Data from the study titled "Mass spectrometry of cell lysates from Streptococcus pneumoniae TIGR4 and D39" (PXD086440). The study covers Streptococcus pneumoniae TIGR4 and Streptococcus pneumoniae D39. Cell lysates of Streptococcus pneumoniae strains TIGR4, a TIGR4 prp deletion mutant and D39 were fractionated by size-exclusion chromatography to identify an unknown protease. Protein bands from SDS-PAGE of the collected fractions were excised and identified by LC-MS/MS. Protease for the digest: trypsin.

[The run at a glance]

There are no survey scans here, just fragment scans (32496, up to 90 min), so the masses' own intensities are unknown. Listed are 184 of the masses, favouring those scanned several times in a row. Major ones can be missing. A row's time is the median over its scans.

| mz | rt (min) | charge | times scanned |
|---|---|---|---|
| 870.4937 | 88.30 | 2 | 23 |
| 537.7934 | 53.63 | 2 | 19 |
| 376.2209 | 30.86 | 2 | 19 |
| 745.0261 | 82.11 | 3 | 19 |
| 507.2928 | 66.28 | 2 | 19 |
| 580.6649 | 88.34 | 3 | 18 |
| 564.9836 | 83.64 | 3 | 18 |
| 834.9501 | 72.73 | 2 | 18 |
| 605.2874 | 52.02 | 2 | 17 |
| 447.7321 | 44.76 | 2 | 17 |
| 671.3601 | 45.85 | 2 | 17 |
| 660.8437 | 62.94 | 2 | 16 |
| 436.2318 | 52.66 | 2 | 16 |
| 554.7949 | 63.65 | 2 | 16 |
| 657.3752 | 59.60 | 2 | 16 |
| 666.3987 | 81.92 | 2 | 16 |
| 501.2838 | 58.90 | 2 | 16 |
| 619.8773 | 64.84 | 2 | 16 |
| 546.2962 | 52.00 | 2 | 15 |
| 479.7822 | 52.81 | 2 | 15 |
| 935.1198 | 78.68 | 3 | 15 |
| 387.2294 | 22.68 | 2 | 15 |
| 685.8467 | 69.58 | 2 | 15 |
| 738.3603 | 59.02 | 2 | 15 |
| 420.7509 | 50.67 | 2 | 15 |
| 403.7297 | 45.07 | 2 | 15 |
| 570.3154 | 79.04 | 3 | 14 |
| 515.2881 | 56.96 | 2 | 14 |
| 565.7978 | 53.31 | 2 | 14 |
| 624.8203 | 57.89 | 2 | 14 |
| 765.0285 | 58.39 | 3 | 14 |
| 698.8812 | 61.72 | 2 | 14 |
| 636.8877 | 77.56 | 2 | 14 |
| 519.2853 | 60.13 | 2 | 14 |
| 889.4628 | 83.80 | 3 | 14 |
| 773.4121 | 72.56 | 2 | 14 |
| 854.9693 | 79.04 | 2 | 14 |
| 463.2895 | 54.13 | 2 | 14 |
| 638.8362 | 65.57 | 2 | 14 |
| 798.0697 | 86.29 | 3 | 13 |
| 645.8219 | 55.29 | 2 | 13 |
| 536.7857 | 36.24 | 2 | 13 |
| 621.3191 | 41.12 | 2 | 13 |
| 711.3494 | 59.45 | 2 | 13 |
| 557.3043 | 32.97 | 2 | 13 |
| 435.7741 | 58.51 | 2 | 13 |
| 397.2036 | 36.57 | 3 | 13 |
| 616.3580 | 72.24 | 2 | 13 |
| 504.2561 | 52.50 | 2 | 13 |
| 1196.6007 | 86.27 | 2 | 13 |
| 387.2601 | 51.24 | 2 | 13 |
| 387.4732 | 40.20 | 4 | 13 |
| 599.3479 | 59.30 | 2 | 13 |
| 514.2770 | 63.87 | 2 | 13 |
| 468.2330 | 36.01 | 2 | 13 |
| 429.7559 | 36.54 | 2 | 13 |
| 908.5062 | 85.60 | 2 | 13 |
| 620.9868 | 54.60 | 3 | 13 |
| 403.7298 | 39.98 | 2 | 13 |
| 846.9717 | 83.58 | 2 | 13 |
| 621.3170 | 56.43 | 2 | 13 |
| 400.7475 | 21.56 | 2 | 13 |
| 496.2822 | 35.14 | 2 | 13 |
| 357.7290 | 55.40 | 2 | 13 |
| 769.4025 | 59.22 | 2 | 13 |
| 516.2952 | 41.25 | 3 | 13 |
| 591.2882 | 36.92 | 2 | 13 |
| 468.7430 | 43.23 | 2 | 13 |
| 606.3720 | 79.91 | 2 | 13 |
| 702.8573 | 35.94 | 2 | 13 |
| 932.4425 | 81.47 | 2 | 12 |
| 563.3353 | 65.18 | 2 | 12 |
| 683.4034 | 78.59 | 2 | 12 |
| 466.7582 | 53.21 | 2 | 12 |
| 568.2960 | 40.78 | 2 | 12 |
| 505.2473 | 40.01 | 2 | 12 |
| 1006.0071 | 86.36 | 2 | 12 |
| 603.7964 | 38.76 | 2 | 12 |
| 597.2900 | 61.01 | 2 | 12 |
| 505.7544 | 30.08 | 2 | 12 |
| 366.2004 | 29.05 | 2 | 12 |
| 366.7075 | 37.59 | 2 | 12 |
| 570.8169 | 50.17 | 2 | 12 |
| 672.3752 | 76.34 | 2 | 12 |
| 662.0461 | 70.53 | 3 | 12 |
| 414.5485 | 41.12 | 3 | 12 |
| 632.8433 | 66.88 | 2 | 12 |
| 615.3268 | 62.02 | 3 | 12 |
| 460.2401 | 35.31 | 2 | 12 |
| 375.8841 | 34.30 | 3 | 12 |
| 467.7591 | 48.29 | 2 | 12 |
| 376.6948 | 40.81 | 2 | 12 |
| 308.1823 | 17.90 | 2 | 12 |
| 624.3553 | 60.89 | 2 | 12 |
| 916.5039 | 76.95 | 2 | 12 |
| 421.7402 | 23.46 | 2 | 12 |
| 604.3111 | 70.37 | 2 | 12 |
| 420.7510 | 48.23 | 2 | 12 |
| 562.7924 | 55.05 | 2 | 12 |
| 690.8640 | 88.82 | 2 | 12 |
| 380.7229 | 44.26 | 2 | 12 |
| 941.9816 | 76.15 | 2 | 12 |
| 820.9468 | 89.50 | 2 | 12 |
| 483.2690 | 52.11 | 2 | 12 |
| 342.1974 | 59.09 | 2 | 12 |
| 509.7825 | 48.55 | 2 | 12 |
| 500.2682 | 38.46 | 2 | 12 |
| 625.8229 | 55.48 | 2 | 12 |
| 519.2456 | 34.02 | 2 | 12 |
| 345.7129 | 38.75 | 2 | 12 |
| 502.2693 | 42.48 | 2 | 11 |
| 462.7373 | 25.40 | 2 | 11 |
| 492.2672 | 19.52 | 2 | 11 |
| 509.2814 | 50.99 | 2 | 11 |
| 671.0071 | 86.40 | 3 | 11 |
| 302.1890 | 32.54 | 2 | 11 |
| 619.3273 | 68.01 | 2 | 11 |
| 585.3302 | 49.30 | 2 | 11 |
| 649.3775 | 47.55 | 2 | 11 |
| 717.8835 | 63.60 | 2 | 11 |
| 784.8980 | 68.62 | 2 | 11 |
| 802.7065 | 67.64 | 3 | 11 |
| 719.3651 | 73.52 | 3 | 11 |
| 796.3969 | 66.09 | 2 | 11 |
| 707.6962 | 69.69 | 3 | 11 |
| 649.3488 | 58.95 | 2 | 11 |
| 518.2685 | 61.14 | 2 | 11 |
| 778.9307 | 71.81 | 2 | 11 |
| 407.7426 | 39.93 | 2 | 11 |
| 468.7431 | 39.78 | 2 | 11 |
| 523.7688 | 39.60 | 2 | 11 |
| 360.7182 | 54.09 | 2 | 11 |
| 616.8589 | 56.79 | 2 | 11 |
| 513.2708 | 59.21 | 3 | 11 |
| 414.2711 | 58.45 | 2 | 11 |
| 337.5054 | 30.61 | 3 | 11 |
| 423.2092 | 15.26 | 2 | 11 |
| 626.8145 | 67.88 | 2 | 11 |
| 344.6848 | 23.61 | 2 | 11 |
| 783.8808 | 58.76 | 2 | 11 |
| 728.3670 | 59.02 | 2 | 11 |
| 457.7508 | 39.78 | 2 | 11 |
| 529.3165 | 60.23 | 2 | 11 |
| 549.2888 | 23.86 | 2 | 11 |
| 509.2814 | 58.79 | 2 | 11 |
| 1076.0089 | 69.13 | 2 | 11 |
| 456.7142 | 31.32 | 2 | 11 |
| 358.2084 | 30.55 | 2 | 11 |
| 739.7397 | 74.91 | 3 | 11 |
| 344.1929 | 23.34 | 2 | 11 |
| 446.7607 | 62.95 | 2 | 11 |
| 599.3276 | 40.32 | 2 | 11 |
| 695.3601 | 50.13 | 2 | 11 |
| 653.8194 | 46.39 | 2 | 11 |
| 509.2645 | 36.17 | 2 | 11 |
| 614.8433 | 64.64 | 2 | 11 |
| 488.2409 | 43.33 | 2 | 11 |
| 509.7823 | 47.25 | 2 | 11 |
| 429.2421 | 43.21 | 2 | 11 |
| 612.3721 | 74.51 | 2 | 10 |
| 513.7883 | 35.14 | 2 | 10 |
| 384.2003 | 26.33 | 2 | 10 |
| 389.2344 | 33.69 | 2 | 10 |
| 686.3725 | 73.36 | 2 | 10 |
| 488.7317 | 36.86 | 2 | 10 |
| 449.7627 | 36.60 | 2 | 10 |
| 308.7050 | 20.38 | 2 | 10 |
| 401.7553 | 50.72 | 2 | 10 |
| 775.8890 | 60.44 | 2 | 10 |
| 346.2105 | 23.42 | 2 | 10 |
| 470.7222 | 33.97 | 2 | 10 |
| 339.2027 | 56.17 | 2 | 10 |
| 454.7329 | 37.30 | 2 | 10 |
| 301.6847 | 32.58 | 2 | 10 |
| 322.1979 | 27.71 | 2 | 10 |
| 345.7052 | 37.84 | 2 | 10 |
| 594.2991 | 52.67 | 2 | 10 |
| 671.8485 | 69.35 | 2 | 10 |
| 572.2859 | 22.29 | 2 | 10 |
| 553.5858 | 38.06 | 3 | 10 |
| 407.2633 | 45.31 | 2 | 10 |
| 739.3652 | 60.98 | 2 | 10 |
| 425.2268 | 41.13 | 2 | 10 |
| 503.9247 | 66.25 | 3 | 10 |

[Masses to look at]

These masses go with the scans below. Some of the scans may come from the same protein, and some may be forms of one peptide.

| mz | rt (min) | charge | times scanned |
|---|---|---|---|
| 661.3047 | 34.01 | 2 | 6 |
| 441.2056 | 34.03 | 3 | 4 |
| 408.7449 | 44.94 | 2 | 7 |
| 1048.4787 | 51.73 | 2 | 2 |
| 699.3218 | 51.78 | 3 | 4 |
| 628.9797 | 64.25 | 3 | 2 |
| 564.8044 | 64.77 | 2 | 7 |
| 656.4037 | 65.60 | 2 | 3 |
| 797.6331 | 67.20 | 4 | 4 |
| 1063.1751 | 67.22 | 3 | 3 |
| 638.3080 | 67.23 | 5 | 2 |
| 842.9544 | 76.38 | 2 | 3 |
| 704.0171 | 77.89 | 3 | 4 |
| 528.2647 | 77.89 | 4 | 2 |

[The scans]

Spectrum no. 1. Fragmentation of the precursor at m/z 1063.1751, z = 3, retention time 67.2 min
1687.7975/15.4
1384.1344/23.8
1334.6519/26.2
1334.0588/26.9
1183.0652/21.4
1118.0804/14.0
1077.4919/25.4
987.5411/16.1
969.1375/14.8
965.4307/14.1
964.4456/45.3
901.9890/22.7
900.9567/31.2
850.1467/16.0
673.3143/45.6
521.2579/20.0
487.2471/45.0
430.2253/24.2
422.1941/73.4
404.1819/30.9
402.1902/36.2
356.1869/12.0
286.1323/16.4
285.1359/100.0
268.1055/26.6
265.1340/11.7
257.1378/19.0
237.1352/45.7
ID: FHHVSTDEVYGDLPLREDLPGHGEGPGEK [0.90]
Fragment matches: 237.1352 (internal HV) | 257.1378 (a2) | 285.1359 (b2) | 404.1819 (b3-H2O) | 422.1941 (b3) | 430.2253 (y4) | 487.2471 (y5) | 521.2579 (b4) | 673.3143 (y7) | 900.9567 (y17^2) | 964.4456 (y10) | 1687.7975 (y16)

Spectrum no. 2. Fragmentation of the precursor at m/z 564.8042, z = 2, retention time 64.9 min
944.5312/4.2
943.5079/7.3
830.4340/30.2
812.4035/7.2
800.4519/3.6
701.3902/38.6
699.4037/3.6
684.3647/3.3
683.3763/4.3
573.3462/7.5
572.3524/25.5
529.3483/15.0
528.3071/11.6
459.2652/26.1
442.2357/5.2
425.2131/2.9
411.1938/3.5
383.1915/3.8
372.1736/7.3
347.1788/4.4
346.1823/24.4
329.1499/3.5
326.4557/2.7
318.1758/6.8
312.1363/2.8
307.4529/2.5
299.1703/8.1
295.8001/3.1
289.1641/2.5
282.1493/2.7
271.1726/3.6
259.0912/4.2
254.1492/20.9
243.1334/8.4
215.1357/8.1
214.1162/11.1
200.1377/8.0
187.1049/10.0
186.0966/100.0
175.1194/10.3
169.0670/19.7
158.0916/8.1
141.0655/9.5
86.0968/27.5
ID: ANIEEILGNR [0.99]
Fragment matches: 86.0968 (imm(L/I)) | 158.0916 (a2) | 175.1194 (y1) | 243.1334 (internal IE) | 259.0912 (internal EE) | 271.1726 (a3) | 282.1493 (b3-NH3) | 289.1641 (y2) | 299.1703 (b3) | 346.1823 (y3) | 372.1736 (internal IEE) | 442.2357 (y4-NH3) | 459.2652 (y4) | 572.3524 (y5) | 683.3763 (y6-H2O) | 684.3647 (y6-NH3) | 701.3902 (y6) | 830.4340 (y7) | 943.5079 (y8)

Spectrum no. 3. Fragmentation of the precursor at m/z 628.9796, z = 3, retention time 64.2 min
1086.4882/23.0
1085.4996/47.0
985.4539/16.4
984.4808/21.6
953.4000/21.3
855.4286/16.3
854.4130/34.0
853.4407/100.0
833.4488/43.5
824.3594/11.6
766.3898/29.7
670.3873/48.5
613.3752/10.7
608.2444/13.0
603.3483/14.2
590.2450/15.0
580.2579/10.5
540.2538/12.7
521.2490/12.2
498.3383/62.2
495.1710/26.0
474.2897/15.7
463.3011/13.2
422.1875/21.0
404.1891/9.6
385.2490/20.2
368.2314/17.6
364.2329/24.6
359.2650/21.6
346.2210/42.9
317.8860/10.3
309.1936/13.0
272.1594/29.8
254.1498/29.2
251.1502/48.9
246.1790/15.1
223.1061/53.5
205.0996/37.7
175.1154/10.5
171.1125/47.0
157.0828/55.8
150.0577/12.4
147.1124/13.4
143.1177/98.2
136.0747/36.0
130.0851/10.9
ID: FHHVSTDEVYGDLPLR [0.99]
Fragment matches: 136.0747 (imm(Y)) | 175.1154 (y1) | 368.2314 (y3-NH3) | 385.2490 (y3) | 404.1891 (b3-H2O) | 422.1875 (b3) | 498.3383 (y4) | 521.2490 (b4) | 613.3752 (y5) | 670.3873 (y6) | 824.3594 (b7) | 833.4488 (y7) | 953.4000 (b8)
Another precursor seems to contribute: AVTMSYEDLVK (2+, m/z 628.32): 147.1124 (y1) | 171.1125 (b2) | 246.1790 (y2) | 272.1594 (b3) | 359.2650 (y3) | 474.2897 (y4) | 766.3898 (y6)

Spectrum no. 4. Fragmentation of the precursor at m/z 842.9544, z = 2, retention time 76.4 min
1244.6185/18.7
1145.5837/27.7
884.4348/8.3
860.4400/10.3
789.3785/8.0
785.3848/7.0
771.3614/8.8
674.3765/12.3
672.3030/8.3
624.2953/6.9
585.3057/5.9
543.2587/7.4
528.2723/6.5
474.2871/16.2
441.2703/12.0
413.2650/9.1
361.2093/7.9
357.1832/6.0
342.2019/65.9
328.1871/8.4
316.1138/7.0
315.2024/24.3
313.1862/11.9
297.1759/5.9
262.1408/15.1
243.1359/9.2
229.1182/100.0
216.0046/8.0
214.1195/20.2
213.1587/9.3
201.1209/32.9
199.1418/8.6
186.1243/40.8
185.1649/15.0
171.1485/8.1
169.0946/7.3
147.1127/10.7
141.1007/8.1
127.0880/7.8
ID: VELVVGDIADAELVDK [0.99]
Fragment matches: 147.1127 (y1) | 185.1649 (internal LV-CO) | 201.1209 (a2) | 213.1587 (internal LV) | 229.1182 (b2) | 243.1359 (internal EL) | 262.1408 (y2) | 316.1138 (internal DAE) | 328.1871 (internal LVD) | 342.2019 (b3) | 361.2093 (y3) | 441.2703 (b4) | 474.2871 (y4) | 674.3765 (y6) | 860.4400 (y8) | 1145.5837 (y11) | 1244.6185 (y12)

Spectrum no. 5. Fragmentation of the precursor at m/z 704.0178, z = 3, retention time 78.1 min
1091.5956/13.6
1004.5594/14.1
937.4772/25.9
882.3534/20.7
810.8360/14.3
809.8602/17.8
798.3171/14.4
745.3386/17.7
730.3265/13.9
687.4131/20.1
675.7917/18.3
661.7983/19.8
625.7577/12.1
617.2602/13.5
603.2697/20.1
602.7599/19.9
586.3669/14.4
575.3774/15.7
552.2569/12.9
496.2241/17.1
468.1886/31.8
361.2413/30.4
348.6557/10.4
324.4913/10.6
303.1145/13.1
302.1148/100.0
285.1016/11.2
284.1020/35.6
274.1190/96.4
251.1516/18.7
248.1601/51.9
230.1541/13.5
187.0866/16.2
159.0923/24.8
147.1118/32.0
ID: DWIHTNDHSSGVWTILTK [0.99]
Fragment matches: 147.1118 (y1) | 159.0923 (imm(W)) | 230.1541 (y2-H2O) | 248.1601 (y2) | 274.1190 (a2) | 284.1020 (b2-H2O) | 302.1148 (b2) | 361.2413 (y3) | 552.2569 (b4) | 575.3774 (y5) | 617.2602 (b11-NH3^2) | 625.7577 (b11^2) | 809.8602 (b14-H2O^2) | 882.3534 (b7) | 1004.5594 (y9) | 1091.5956 (y10)

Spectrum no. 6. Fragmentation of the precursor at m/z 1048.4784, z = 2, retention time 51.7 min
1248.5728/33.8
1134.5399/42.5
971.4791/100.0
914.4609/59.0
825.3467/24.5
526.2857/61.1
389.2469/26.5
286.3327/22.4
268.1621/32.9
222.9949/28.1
ID: ATISNC(cam)SNNYGPYQHIEK [0.60]; or other [0.40]
Fragment matches: 268.1621 (b3-H2O) | 389.2469 (y3) | 914.4609 (y7) | 971.4791 (y8) | 1134.5399 (y9)

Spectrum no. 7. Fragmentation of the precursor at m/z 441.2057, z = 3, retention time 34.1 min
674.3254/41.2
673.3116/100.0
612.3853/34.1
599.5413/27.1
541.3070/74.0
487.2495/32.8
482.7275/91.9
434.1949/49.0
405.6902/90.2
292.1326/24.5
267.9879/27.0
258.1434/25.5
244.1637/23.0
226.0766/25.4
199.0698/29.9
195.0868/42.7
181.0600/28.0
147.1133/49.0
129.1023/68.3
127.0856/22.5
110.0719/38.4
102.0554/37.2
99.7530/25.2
ID: EDLPGHGEGPGEK [0.99]
Fragment matches: 102.0554 (a1) | 110.0719 (imm(H)) | 129.1023 (y1-H2O) | 147.1133 (y1) | 195.0868 (internal GH) | 258.1434 (y2-H2O) | 405.6902 (y8^2) | 434.1949 (y9^2) | 482.7275 (y10^2) | 487.2495 (y5) | 673.3116 (y7)

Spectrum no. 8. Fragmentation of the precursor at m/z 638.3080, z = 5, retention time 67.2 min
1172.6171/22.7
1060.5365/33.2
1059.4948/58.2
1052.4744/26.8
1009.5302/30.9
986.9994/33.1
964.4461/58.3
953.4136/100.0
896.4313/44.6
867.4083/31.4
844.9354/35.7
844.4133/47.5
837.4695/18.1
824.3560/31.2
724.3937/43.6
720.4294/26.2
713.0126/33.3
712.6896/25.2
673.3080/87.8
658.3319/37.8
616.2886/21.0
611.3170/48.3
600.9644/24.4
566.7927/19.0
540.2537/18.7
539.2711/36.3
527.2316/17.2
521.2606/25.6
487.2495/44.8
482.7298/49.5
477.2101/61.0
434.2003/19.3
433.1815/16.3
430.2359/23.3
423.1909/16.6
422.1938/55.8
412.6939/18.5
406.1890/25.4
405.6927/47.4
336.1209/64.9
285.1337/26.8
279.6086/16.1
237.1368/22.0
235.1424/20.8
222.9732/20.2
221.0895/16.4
The same neutral mass as scan 1, in a different charge state and at about the same time. Recurring here: scan 1's b2, b3, b4, y4, y5, y7 and y10.
ID: FHHVSTDEVYGDLPLREDLPGHGEGPGEK [0.99]
Fragment matches: 237.1368 (internal HV) | 285.1337 (b2) | 336.1209 (internal YGD) | 405.6927 (y8^2) | 412.6939 (b7^2) | 422.1938 (b3) | 430.2359 (y4) | 434.2003 (y9^2) | 477.2101 (b8^2) | 482.7298 (y10^2) | 487.2495 (y5) | 521.2606 (b4) | 539.2711 (y11^2) | 611.3170 (internal PLRED) | 616.2886 (y6) | 658.3319 (y19^3) | 673.3080 (y7) | 712.6896 (y20^3) | 824.3560 (b7) | 844.4133 (y16^2) | 867.4083 (y9) | 953.4136 (b8) | 964.4461 (y10) | 986.9994 (y19^2) | 1052.4744 (b9)

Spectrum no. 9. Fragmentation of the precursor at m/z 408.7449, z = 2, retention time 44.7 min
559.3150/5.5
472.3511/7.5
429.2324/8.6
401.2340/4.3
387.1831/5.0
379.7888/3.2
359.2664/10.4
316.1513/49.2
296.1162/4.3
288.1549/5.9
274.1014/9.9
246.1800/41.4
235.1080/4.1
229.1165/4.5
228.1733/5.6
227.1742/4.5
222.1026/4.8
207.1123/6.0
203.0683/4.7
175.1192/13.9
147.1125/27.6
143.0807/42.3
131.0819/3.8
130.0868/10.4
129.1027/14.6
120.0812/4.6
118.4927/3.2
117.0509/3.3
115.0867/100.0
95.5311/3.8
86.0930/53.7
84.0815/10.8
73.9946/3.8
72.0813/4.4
ID: AASDLIVK [0.98]
Fragment matches: 72.0813 (imm(V)) | 84.0815 (imm(K-NH3)) | 115.0867 (a2) | 129.1027 (y1-H2O) | 130.0868 (y1-NH3) | 143.0807 (b2) | 147.1125 (y1) | 227.1742 (internal LI) | 229.1165 (internal DL) | 246.1800 (y2) | 274.1014 (internal ASD) | 316.1513 (internal SDL) | 359.2664 (y3) | 429.2324 (internal SDLI) | 472.3511 (y4)

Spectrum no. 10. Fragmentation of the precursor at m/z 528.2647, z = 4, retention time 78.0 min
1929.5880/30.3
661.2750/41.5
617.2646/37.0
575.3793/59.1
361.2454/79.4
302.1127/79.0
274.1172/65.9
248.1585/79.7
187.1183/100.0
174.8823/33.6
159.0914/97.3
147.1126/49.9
The same neutral mass as scan 5, at another charge and at about the same time. The peaks in common include scan 5's b2, y1, y2, y3 and y5.
ID: DWIHTNDHSSGVWTILTK [0.90]
Fragment matches: 147.1126 (y1) | 159.0914 (imm(W)) | 248.1585 (y2) | 274.1172 (a2) | 302.1127 (b2) | 361.2454 (y3) | 575.3793 (y5)

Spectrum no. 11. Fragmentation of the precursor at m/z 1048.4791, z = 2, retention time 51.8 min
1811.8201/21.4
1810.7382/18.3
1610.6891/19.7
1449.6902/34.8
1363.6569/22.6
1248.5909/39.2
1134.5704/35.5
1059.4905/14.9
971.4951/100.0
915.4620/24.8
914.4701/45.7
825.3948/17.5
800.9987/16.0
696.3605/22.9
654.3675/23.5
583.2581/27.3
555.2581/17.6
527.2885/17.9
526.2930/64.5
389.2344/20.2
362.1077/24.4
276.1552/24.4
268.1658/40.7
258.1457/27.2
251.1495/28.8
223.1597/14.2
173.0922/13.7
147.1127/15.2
ID: ATISNC(cam)SNNYGPYQHIEK [0.99]
Fragment matches: 147.1127 (y1) | 173.0922 (b2) | 251.1495 (internal HI) | 258.1457 (y2-H2O) | 268.1658 (b3-H2O) | 276.1552 (y2) | 389.2344 (y3) | 526.2930 (y4) | 654.3675 (y5) | 914.4701 (y7) | 971.4951 (y8) | 1134.5704 (y9) | 1248.5909 (y10) | 1449.6902 (y12)

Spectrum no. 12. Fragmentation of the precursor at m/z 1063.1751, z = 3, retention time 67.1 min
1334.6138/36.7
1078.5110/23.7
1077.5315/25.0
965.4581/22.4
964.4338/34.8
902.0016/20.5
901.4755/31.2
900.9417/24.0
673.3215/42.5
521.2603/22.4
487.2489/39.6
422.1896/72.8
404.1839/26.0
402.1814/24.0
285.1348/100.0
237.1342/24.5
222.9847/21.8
Same precursor as scan 1 and at about the same time. Recurring here: that scan's b2, b3, b4, y5, y7 and y10.
ID: FHHVSTDEVYGDLPLREDLPGHGEGPGEK [0.90]
Fragment matches: 237.1342 (internal HV) | 285.1348 (b2) | 404.1839 (b3-H2O) | 422.1896 (b3) | 487.2489 (y5) | 521.2603 (b4) | 673.3215 (y7) | 964.4338 (y10) | 1077.5315 (y11)

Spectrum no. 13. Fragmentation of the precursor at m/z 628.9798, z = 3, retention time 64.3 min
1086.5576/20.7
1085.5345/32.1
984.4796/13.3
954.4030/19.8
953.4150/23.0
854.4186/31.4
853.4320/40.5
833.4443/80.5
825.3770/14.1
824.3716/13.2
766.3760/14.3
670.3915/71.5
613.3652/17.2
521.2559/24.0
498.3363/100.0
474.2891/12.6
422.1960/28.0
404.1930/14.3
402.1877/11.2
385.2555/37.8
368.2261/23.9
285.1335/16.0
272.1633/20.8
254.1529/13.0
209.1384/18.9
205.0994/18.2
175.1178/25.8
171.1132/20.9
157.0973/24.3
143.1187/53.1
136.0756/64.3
Same precursor as scan 3 and at about the same time. Shared peaks include scan 3's b7, b8, y1, y3, y4, y5, y6 and y7.
ID: FHHVSTDEVYGDLPLR [0.99]
Fragment matches: 136.0756 (imm(Y)) | 175.1178 (y1) | 285.1335 (b2) | 368.2261 (y3-NH3) | 385.2555 (y3) | 422.1960 (b3) | 498.3363 (y4) | 521.2559 (b4) | 613.3652 (y5) | 670.3915 (y6) | 824.3716 (b7) | 833.4443 (y7) | 953.4150 (b8)

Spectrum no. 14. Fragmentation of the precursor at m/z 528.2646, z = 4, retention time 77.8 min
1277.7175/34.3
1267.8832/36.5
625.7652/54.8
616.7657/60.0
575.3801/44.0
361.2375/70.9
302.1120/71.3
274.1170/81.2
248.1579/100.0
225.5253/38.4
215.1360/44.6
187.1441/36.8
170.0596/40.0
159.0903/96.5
Same precursor as scan 10 and at about the same time. The peaks in common include that scan's b2, y2, y3 and y5.
ID: DWIHTNDHSSGVWTILTK [0.90]
Fragment matches: 159.0903 (imm(W)) | 187.1441 (internal TI-CO) | 215.1360 (internal TI) | 248.1579 (y2) | 274.1170 (a2) | 302.1120 (b2) | 361.2375 (y3) | 575.3801 (y5) | 616.7657 (b11-H2O^2) | 625.7652 (b11^2)

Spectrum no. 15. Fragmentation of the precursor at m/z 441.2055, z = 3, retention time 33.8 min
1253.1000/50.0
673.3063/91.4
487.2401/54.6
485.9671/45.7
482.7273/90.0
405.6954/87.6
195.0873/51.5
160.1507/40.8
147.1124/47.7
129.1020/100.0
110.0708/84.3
The same precursor as scan 7 and at about the same time. Recurring here: that scan's y1, y7, y8^2 and y10^2.
ID: EDLPGHGEGPGEK [0.90]
Fragment matches: 110.0708 (imm(H)) | 129.1020 (y1-H2O) | 147.1124 (y1) | 195.0873 (internal GH) | 405.6954 (y8^2) | 482.7273 (y10^2) | 673.3063 (y7)

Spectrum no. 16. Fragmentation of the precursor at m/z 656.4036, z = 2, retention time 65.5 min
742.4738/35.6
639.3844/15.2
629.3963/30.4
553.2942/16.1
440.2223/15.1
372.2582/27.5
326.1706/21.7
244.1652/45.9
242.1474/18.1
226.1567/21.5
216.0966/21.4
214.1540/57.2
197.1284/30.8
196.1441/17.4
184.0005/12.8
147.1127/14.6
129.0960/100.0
ID: QITNILSGIKPK [0.99]
Fragment matches: 147.1127 (y1) | 214.1540 (a2) | 216.0966 (internal TN) | 242.1474 (b2) | 244.1652 (y2) | 326.1706 (b3-NH3) | 372.2582 (y3) | 440.2223 (b4-NH3) | 553.2942 (b5-NH3) | 629.3963 (y6) | 742.4738 (y7)

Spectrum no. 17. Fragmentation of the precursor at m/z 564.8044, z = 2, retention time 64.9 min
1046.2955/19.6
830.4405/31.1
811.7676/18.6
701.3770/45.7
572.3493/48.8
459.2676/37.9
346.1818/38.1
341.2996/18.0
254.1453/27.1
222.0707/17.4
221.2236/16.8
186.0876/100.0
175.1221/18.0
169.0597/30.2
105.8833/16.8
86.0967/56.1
Same precursor as scan 2 and at about the same time. Shared peaks include that scan's y1, y3, y4, y5 and y7.
ID: ANIEEILGNR [0.99]
Fragment matches: 86.0967 (imm(L/I)) | 169.0597 (b2-NH3) | 175.1221 (y1) | 186.0876 (b2) | 346.1818 (y3) | 459.2676 (y4) | 572.3493 (y5) | 830.4405 (y7)

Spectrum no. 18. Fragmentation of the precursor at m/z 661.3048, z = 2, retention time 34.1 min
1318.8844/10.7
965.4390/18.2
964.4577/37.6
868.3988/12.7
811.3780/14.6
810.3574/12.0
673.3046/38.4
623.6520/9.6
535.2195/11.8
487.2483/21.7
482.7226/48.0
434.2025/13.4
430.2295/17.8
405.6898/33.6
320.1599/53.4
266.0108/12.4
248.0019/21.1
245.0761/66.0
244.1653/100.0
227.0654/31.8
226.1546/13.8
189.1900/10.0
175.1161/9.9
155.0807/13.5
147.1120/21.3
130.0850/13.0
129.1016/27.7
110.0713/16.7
The same neutral mass as scan 7, at another charge and at about the same time. Shared peaks include that scan's y1, y5, y7, y8^2, y9^2 and y10^2.
ID: EDLPGHGEGPGEK [0.99]
Fragment matches: 110.0713 (imm(H)) | 129.1016 (y1-H2O) | 130.0850 (y1-NH3) | 147.1120 (y1) | 155.0807 (internal PG) | 227.0654 (b2-H2O) | 245.0761 (b2) | 405.6898 (y8^2) | 430.2295 (y4) | 434.2025 (y9^2) | 482.7226 (y10^2) | 487.2483 (y5) | 673.3046 (y7) | 964.4577 (y10)

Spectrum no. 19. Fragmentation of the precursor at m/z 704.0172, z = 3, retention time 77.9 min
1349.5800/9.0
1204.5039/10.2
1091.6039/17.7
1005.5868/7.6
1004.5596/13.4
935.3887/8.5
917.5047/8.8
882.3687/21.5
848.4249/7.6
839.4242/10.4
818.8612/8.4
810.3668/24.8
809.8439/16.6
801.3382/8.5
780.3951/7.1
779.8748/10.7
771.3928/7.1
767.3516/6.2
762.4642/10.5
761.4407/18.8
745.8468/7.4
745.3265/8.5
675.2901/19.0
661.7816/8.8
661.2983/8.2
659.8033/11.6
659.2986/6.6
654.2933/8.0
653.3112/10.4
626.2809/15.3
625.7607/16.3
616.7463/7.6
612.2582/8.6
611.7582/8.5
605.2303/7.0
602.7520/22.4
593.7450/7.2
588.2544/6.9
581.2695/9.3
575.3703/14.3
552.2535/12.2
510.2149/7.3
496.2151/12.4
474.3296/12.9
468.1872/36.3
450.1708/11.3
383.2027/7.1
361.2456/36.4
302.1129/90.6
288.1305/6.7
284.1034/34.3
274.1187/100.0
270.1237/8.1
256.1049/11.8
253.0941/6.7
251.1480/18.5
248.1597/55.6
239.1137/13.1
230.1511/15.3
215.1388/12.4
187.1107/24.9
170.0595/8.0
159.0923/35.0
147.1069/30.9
The same neutral mass as scan 10, in a different charge state and at about the same time. The peaks in common include that scan's b2, y2, y3 and y5.
ID: DWIHTNDHSSGVWTILTK [0.99]
Fragment matches: 159.0923 (imm(W)) | 215.1388 (internal TI) | 230.1511 (y2-H2O) | 239.1137 (internal HT) | 248.1597 (y2) | 251.1480 (internal IH) | 253.0941 (internal DH) | 270.1237 (internal WT-H2O) | 274.1187 (a2) | 284.1034 (b2-H2O) | 288.1305 (internal WT) | 302.1129 (b2) | 361.2456 (y3) | 474.3296 (y4) | 510.2149 (b8^2) | 552.2535 (b4) | 575.3703 (y5) | 588.2544 (b10-H2O^2) | 616.7463 (b11-H2O^2) | 625.7607 (b11^2) | 653.3112 (b5) | 675.2901 (b12^2) | 761.4407 (y6) | 767.3516 (b6) | 771.3928 (y14-NH3^2) | 809.8439 (b14-H2O^2) | 818.8612 (b14^2) | 839.4242 (y15-H2O^2) | 848.4249 (y15^2) | 882.3687 (b7) | 1004.5596 (y9) | 1091.6039 (y10) | 1349.5800 (b12)

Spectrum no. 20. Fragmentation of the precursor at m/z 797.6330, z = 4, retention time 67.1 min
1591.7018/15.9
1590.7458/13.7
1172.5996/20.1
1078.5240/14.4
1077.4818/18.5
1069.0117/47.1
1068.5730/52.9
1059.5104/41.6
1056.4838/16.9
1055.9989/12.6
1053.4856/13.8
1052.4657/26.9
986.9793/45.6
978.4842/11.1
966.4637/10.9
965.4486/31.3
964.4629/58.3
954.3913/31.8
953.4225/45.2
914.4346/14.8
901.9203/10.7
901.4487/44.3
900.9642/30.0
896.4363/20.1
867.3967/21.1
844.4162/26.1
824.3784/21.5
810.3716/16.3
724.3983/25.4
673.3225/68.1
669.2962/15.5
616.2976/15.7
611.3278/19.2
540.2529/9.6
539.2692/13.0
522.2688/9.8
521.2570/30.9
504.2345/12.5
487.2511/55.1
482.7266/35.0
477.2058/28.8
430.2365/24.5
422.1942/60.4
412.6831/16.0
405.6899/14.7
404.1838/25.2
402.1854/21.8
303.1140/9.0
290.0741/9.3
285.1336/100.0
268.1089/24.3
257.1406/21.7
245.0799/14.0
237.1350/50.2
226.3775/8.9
The same neutral mass as scan 1, in a different charge state and at about the same time. The peaks in common include scan 1's b2, b3, b4, y4, y5, y7, y10 and y17^2.
ID: FHHVSTDEVYGDLPLREDLPGHGEGPGEK [0.99]
Fragment matches: 237.1350 (internal HV) | 257.1406 (a2) | 285.1336 (b2) | 404.1838 (b3-H2O) | 405.6899 (y8^2) | 412.6831 (b7^2) | 422.1942 (b3) | 430.2365 (y4) | 477.2058 (b8^2) | 482.7266 (y10^2) | 487.2511 (y5) | 521.2570 (b4) | 539.2692 (y11^2) | 616.2976 (y6) | 673.3225 (y7) | 724.3983 (internal PLREDL) | 810.3716 (y8) | 824.3784 (b7) | 844.4162 (y16^2) | 867.3967 (y9) | 900.9642 (y17^2) | 953.4225 (b8) | 964.4629 (y10) | 978.4842 (y19-NH3^2) | 986.9793 (y19^2) | 1052.4657 (b9) | 1055.9989 (b18^2) | 1059.5104 (y11-H2O)

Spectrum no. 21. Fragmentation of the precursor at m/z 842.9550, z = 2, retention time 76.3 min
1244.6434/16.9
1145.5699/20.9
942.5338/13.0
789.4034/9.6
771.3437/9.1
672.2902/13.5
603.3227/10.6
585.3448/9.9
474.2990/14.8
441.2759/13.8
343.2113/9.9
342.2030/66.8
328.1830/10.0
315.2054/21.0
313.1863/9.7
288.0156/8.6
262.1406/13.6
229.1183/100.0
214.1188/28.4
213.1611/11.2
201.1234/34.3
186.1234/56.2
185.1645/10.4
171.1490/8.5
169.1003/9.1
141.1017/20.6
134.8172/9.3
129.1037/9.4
The same precursor as scan 4 and at about the same time. Shared peaks include scan 4's b2, b3, b4, y2, y4, y11 and y12.
ID: VELVVGDIADAELVDK [0.90]
Fragment matches: 129.1037 (y1-H2O) | 185.1645 (internal LV-CO) | 201.1234 (a2) | 213.1611 (internal LV) | 229.1183 (b2) | 262.1406 (y2) | 342.2030 (b3) | 441.2759 (b4) | 474.2990 (y4) | 789.4034 (y7) | 1145.5699 (y11) | 1244.6434 (y12)

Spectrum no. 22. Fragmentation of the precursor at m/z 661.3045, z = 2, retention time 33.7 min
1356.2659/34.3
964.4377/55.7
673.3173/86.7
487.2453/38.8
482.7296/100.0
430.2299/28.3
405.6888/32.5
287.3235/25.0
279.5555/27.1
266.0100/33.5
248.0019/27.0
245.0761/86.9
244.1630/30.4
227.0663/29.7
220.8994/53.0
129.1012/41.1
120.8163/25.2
The same neutral mass as scan 15, in a different charge state and at about the same time. Shared peaks include scan 15's y7, y8^2 and y10^2.
ID: EDLPGHGEGPGEK [0.99]
Fragment matches: 129.1012 (y1-H2O) | 227.0663 (b2-H2O) | 245.0761 (b2) | 405.6888 (y8^2) | 430.2299 (y4) | 482.7296 (y10^2) | 487.2453 (y5) | 673.3173 (y7) | 964.4377 (y10)

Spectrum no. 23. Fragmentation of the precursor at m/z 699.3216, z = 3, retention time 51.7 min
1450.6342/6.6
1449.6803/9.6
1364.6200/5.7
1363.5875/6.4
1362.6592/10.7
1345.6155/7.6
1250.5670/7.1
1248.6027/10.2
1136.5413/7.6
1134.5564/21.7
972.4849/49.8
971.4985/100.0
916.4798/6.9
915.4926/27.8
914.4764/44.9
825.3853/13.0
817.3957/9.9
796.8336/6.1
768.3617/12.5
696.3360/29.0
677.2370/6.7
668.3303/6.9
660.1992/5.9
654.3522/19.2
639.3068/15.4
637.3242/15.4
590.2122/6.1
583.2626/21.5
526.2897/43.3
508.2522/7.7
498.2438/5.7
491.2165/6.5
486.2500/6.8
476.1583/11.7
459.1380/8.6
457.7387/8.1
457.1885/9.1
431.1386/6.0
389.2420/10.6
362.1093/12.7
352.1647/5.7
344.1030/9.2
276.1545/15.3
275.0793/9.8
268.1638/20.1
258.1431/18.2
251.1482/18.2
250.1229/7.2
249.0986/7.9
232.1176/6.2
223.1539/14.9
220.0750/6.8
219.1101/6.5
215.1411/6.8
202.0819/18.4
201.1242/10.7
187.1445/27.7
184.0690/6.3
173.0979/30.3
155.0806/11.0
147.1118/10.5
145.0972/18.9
Same neutral mass as scan 11, in a different charge state and at about the same time. Recurring here: that scan's y3, y4, y5, y7, y8, y9, y10 and y12.
ID: ATISNC(cam)SNNYGPYQHIEK [0.99]
Fragment matches: 145.0972 (a2) | 147.1118 (y1) | 155.0806 (b2-H2O) | 201.1242 (internal IS) | 202.0819 (internal SN) | 223.1539 (internal HI-CO) | 251.1482 (internal HI) | 258.1431 (y2-H2O) | 268.1638 (b3-H2O) | 275.0793 (internal NC(cam)) | 276.1545 (y2) | 344.1030 (internal SNC(cam)-H2O) | 362.1093 (internal SNC(cam)) | 389.2420 (y3) | 457.7387 (y7^2) | 476.1583 (internal NC(cam)SN) | 486.2500 (y8^2) | 508.2522 (internal QHIE) | 526.2897 (y4) | 637.3242 (y5-NH3) | 654.3522 (y5) | 768.3617 (internal PYQHIE) | 796.8336 (y13-NH3^2) | 914.4764 (y7) | 971.4985 (y8) | 1134.5564 (y9) | 1248.6027 (y10) | 1345.6155 (y11-NH3) | 1362.6592 (y11) | 1449.6803 (y12)

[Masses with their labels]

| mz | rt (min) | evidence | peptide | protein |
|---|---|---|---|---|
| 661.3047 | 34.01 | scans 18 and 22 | EDLPGHGEGPGEK | cps2N |
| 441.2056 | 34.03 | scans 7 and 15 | EDLPGHGEGPGEK | cps2N |
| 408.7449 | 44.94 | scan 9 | AASDLIVK | cps2N |
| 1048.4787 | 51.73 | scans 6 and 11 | ATISNC(cam)SNNYGPYQHIEK | cps2N |
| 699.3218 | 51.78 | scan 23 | ATISNC(cam)SNNYGPYQHIEK | cps2N |
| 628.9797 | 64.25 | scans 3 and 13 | FHHVSTDEVYGDLPLR | cps2N |
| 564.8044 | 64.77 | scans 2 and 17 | ANIEEILGNR | cps2N |
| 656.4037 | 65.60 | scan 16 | QITNILSGIKPK | cps2N |
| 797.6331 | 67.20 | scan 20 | FHHVSTDEVYGDLPLREDLPGHGEGPGEK | cps2N |
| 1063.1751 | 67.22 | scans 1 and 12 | FHHVSTDEVYGDLPLREDLPGHGEGPGEK | cps2N |
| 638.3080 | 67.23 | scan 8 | FHHVSTDEVYGDLPLREDLPGHGEGPGEK | cps2N |
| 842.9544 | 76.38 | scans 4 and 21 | VELVVGDIADAELVDK | cps2N |
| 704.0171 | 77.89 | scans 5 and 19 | DWIHTNDHSSGVWTILTK | cps2N |
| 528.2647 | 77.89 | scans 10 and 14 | DWIHTNDHSSGVWTILTK | cps2N |

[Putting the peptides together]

- Scans 1, 2, 3, 4, 5, 7, 8, 9, 10, 11, 12, 13, 14, 15, 16, 17, 18, 19, 20, 21, 22 and 23: 9 peptides of dTDP-glucose 4,6-dehydratase (cps2N, Q04MA3). These scans cover residues 46-71, 120-148, 166-173, 183-200, 205-216 and 226-243 of its 349 residues. Scan 6 may belong here too.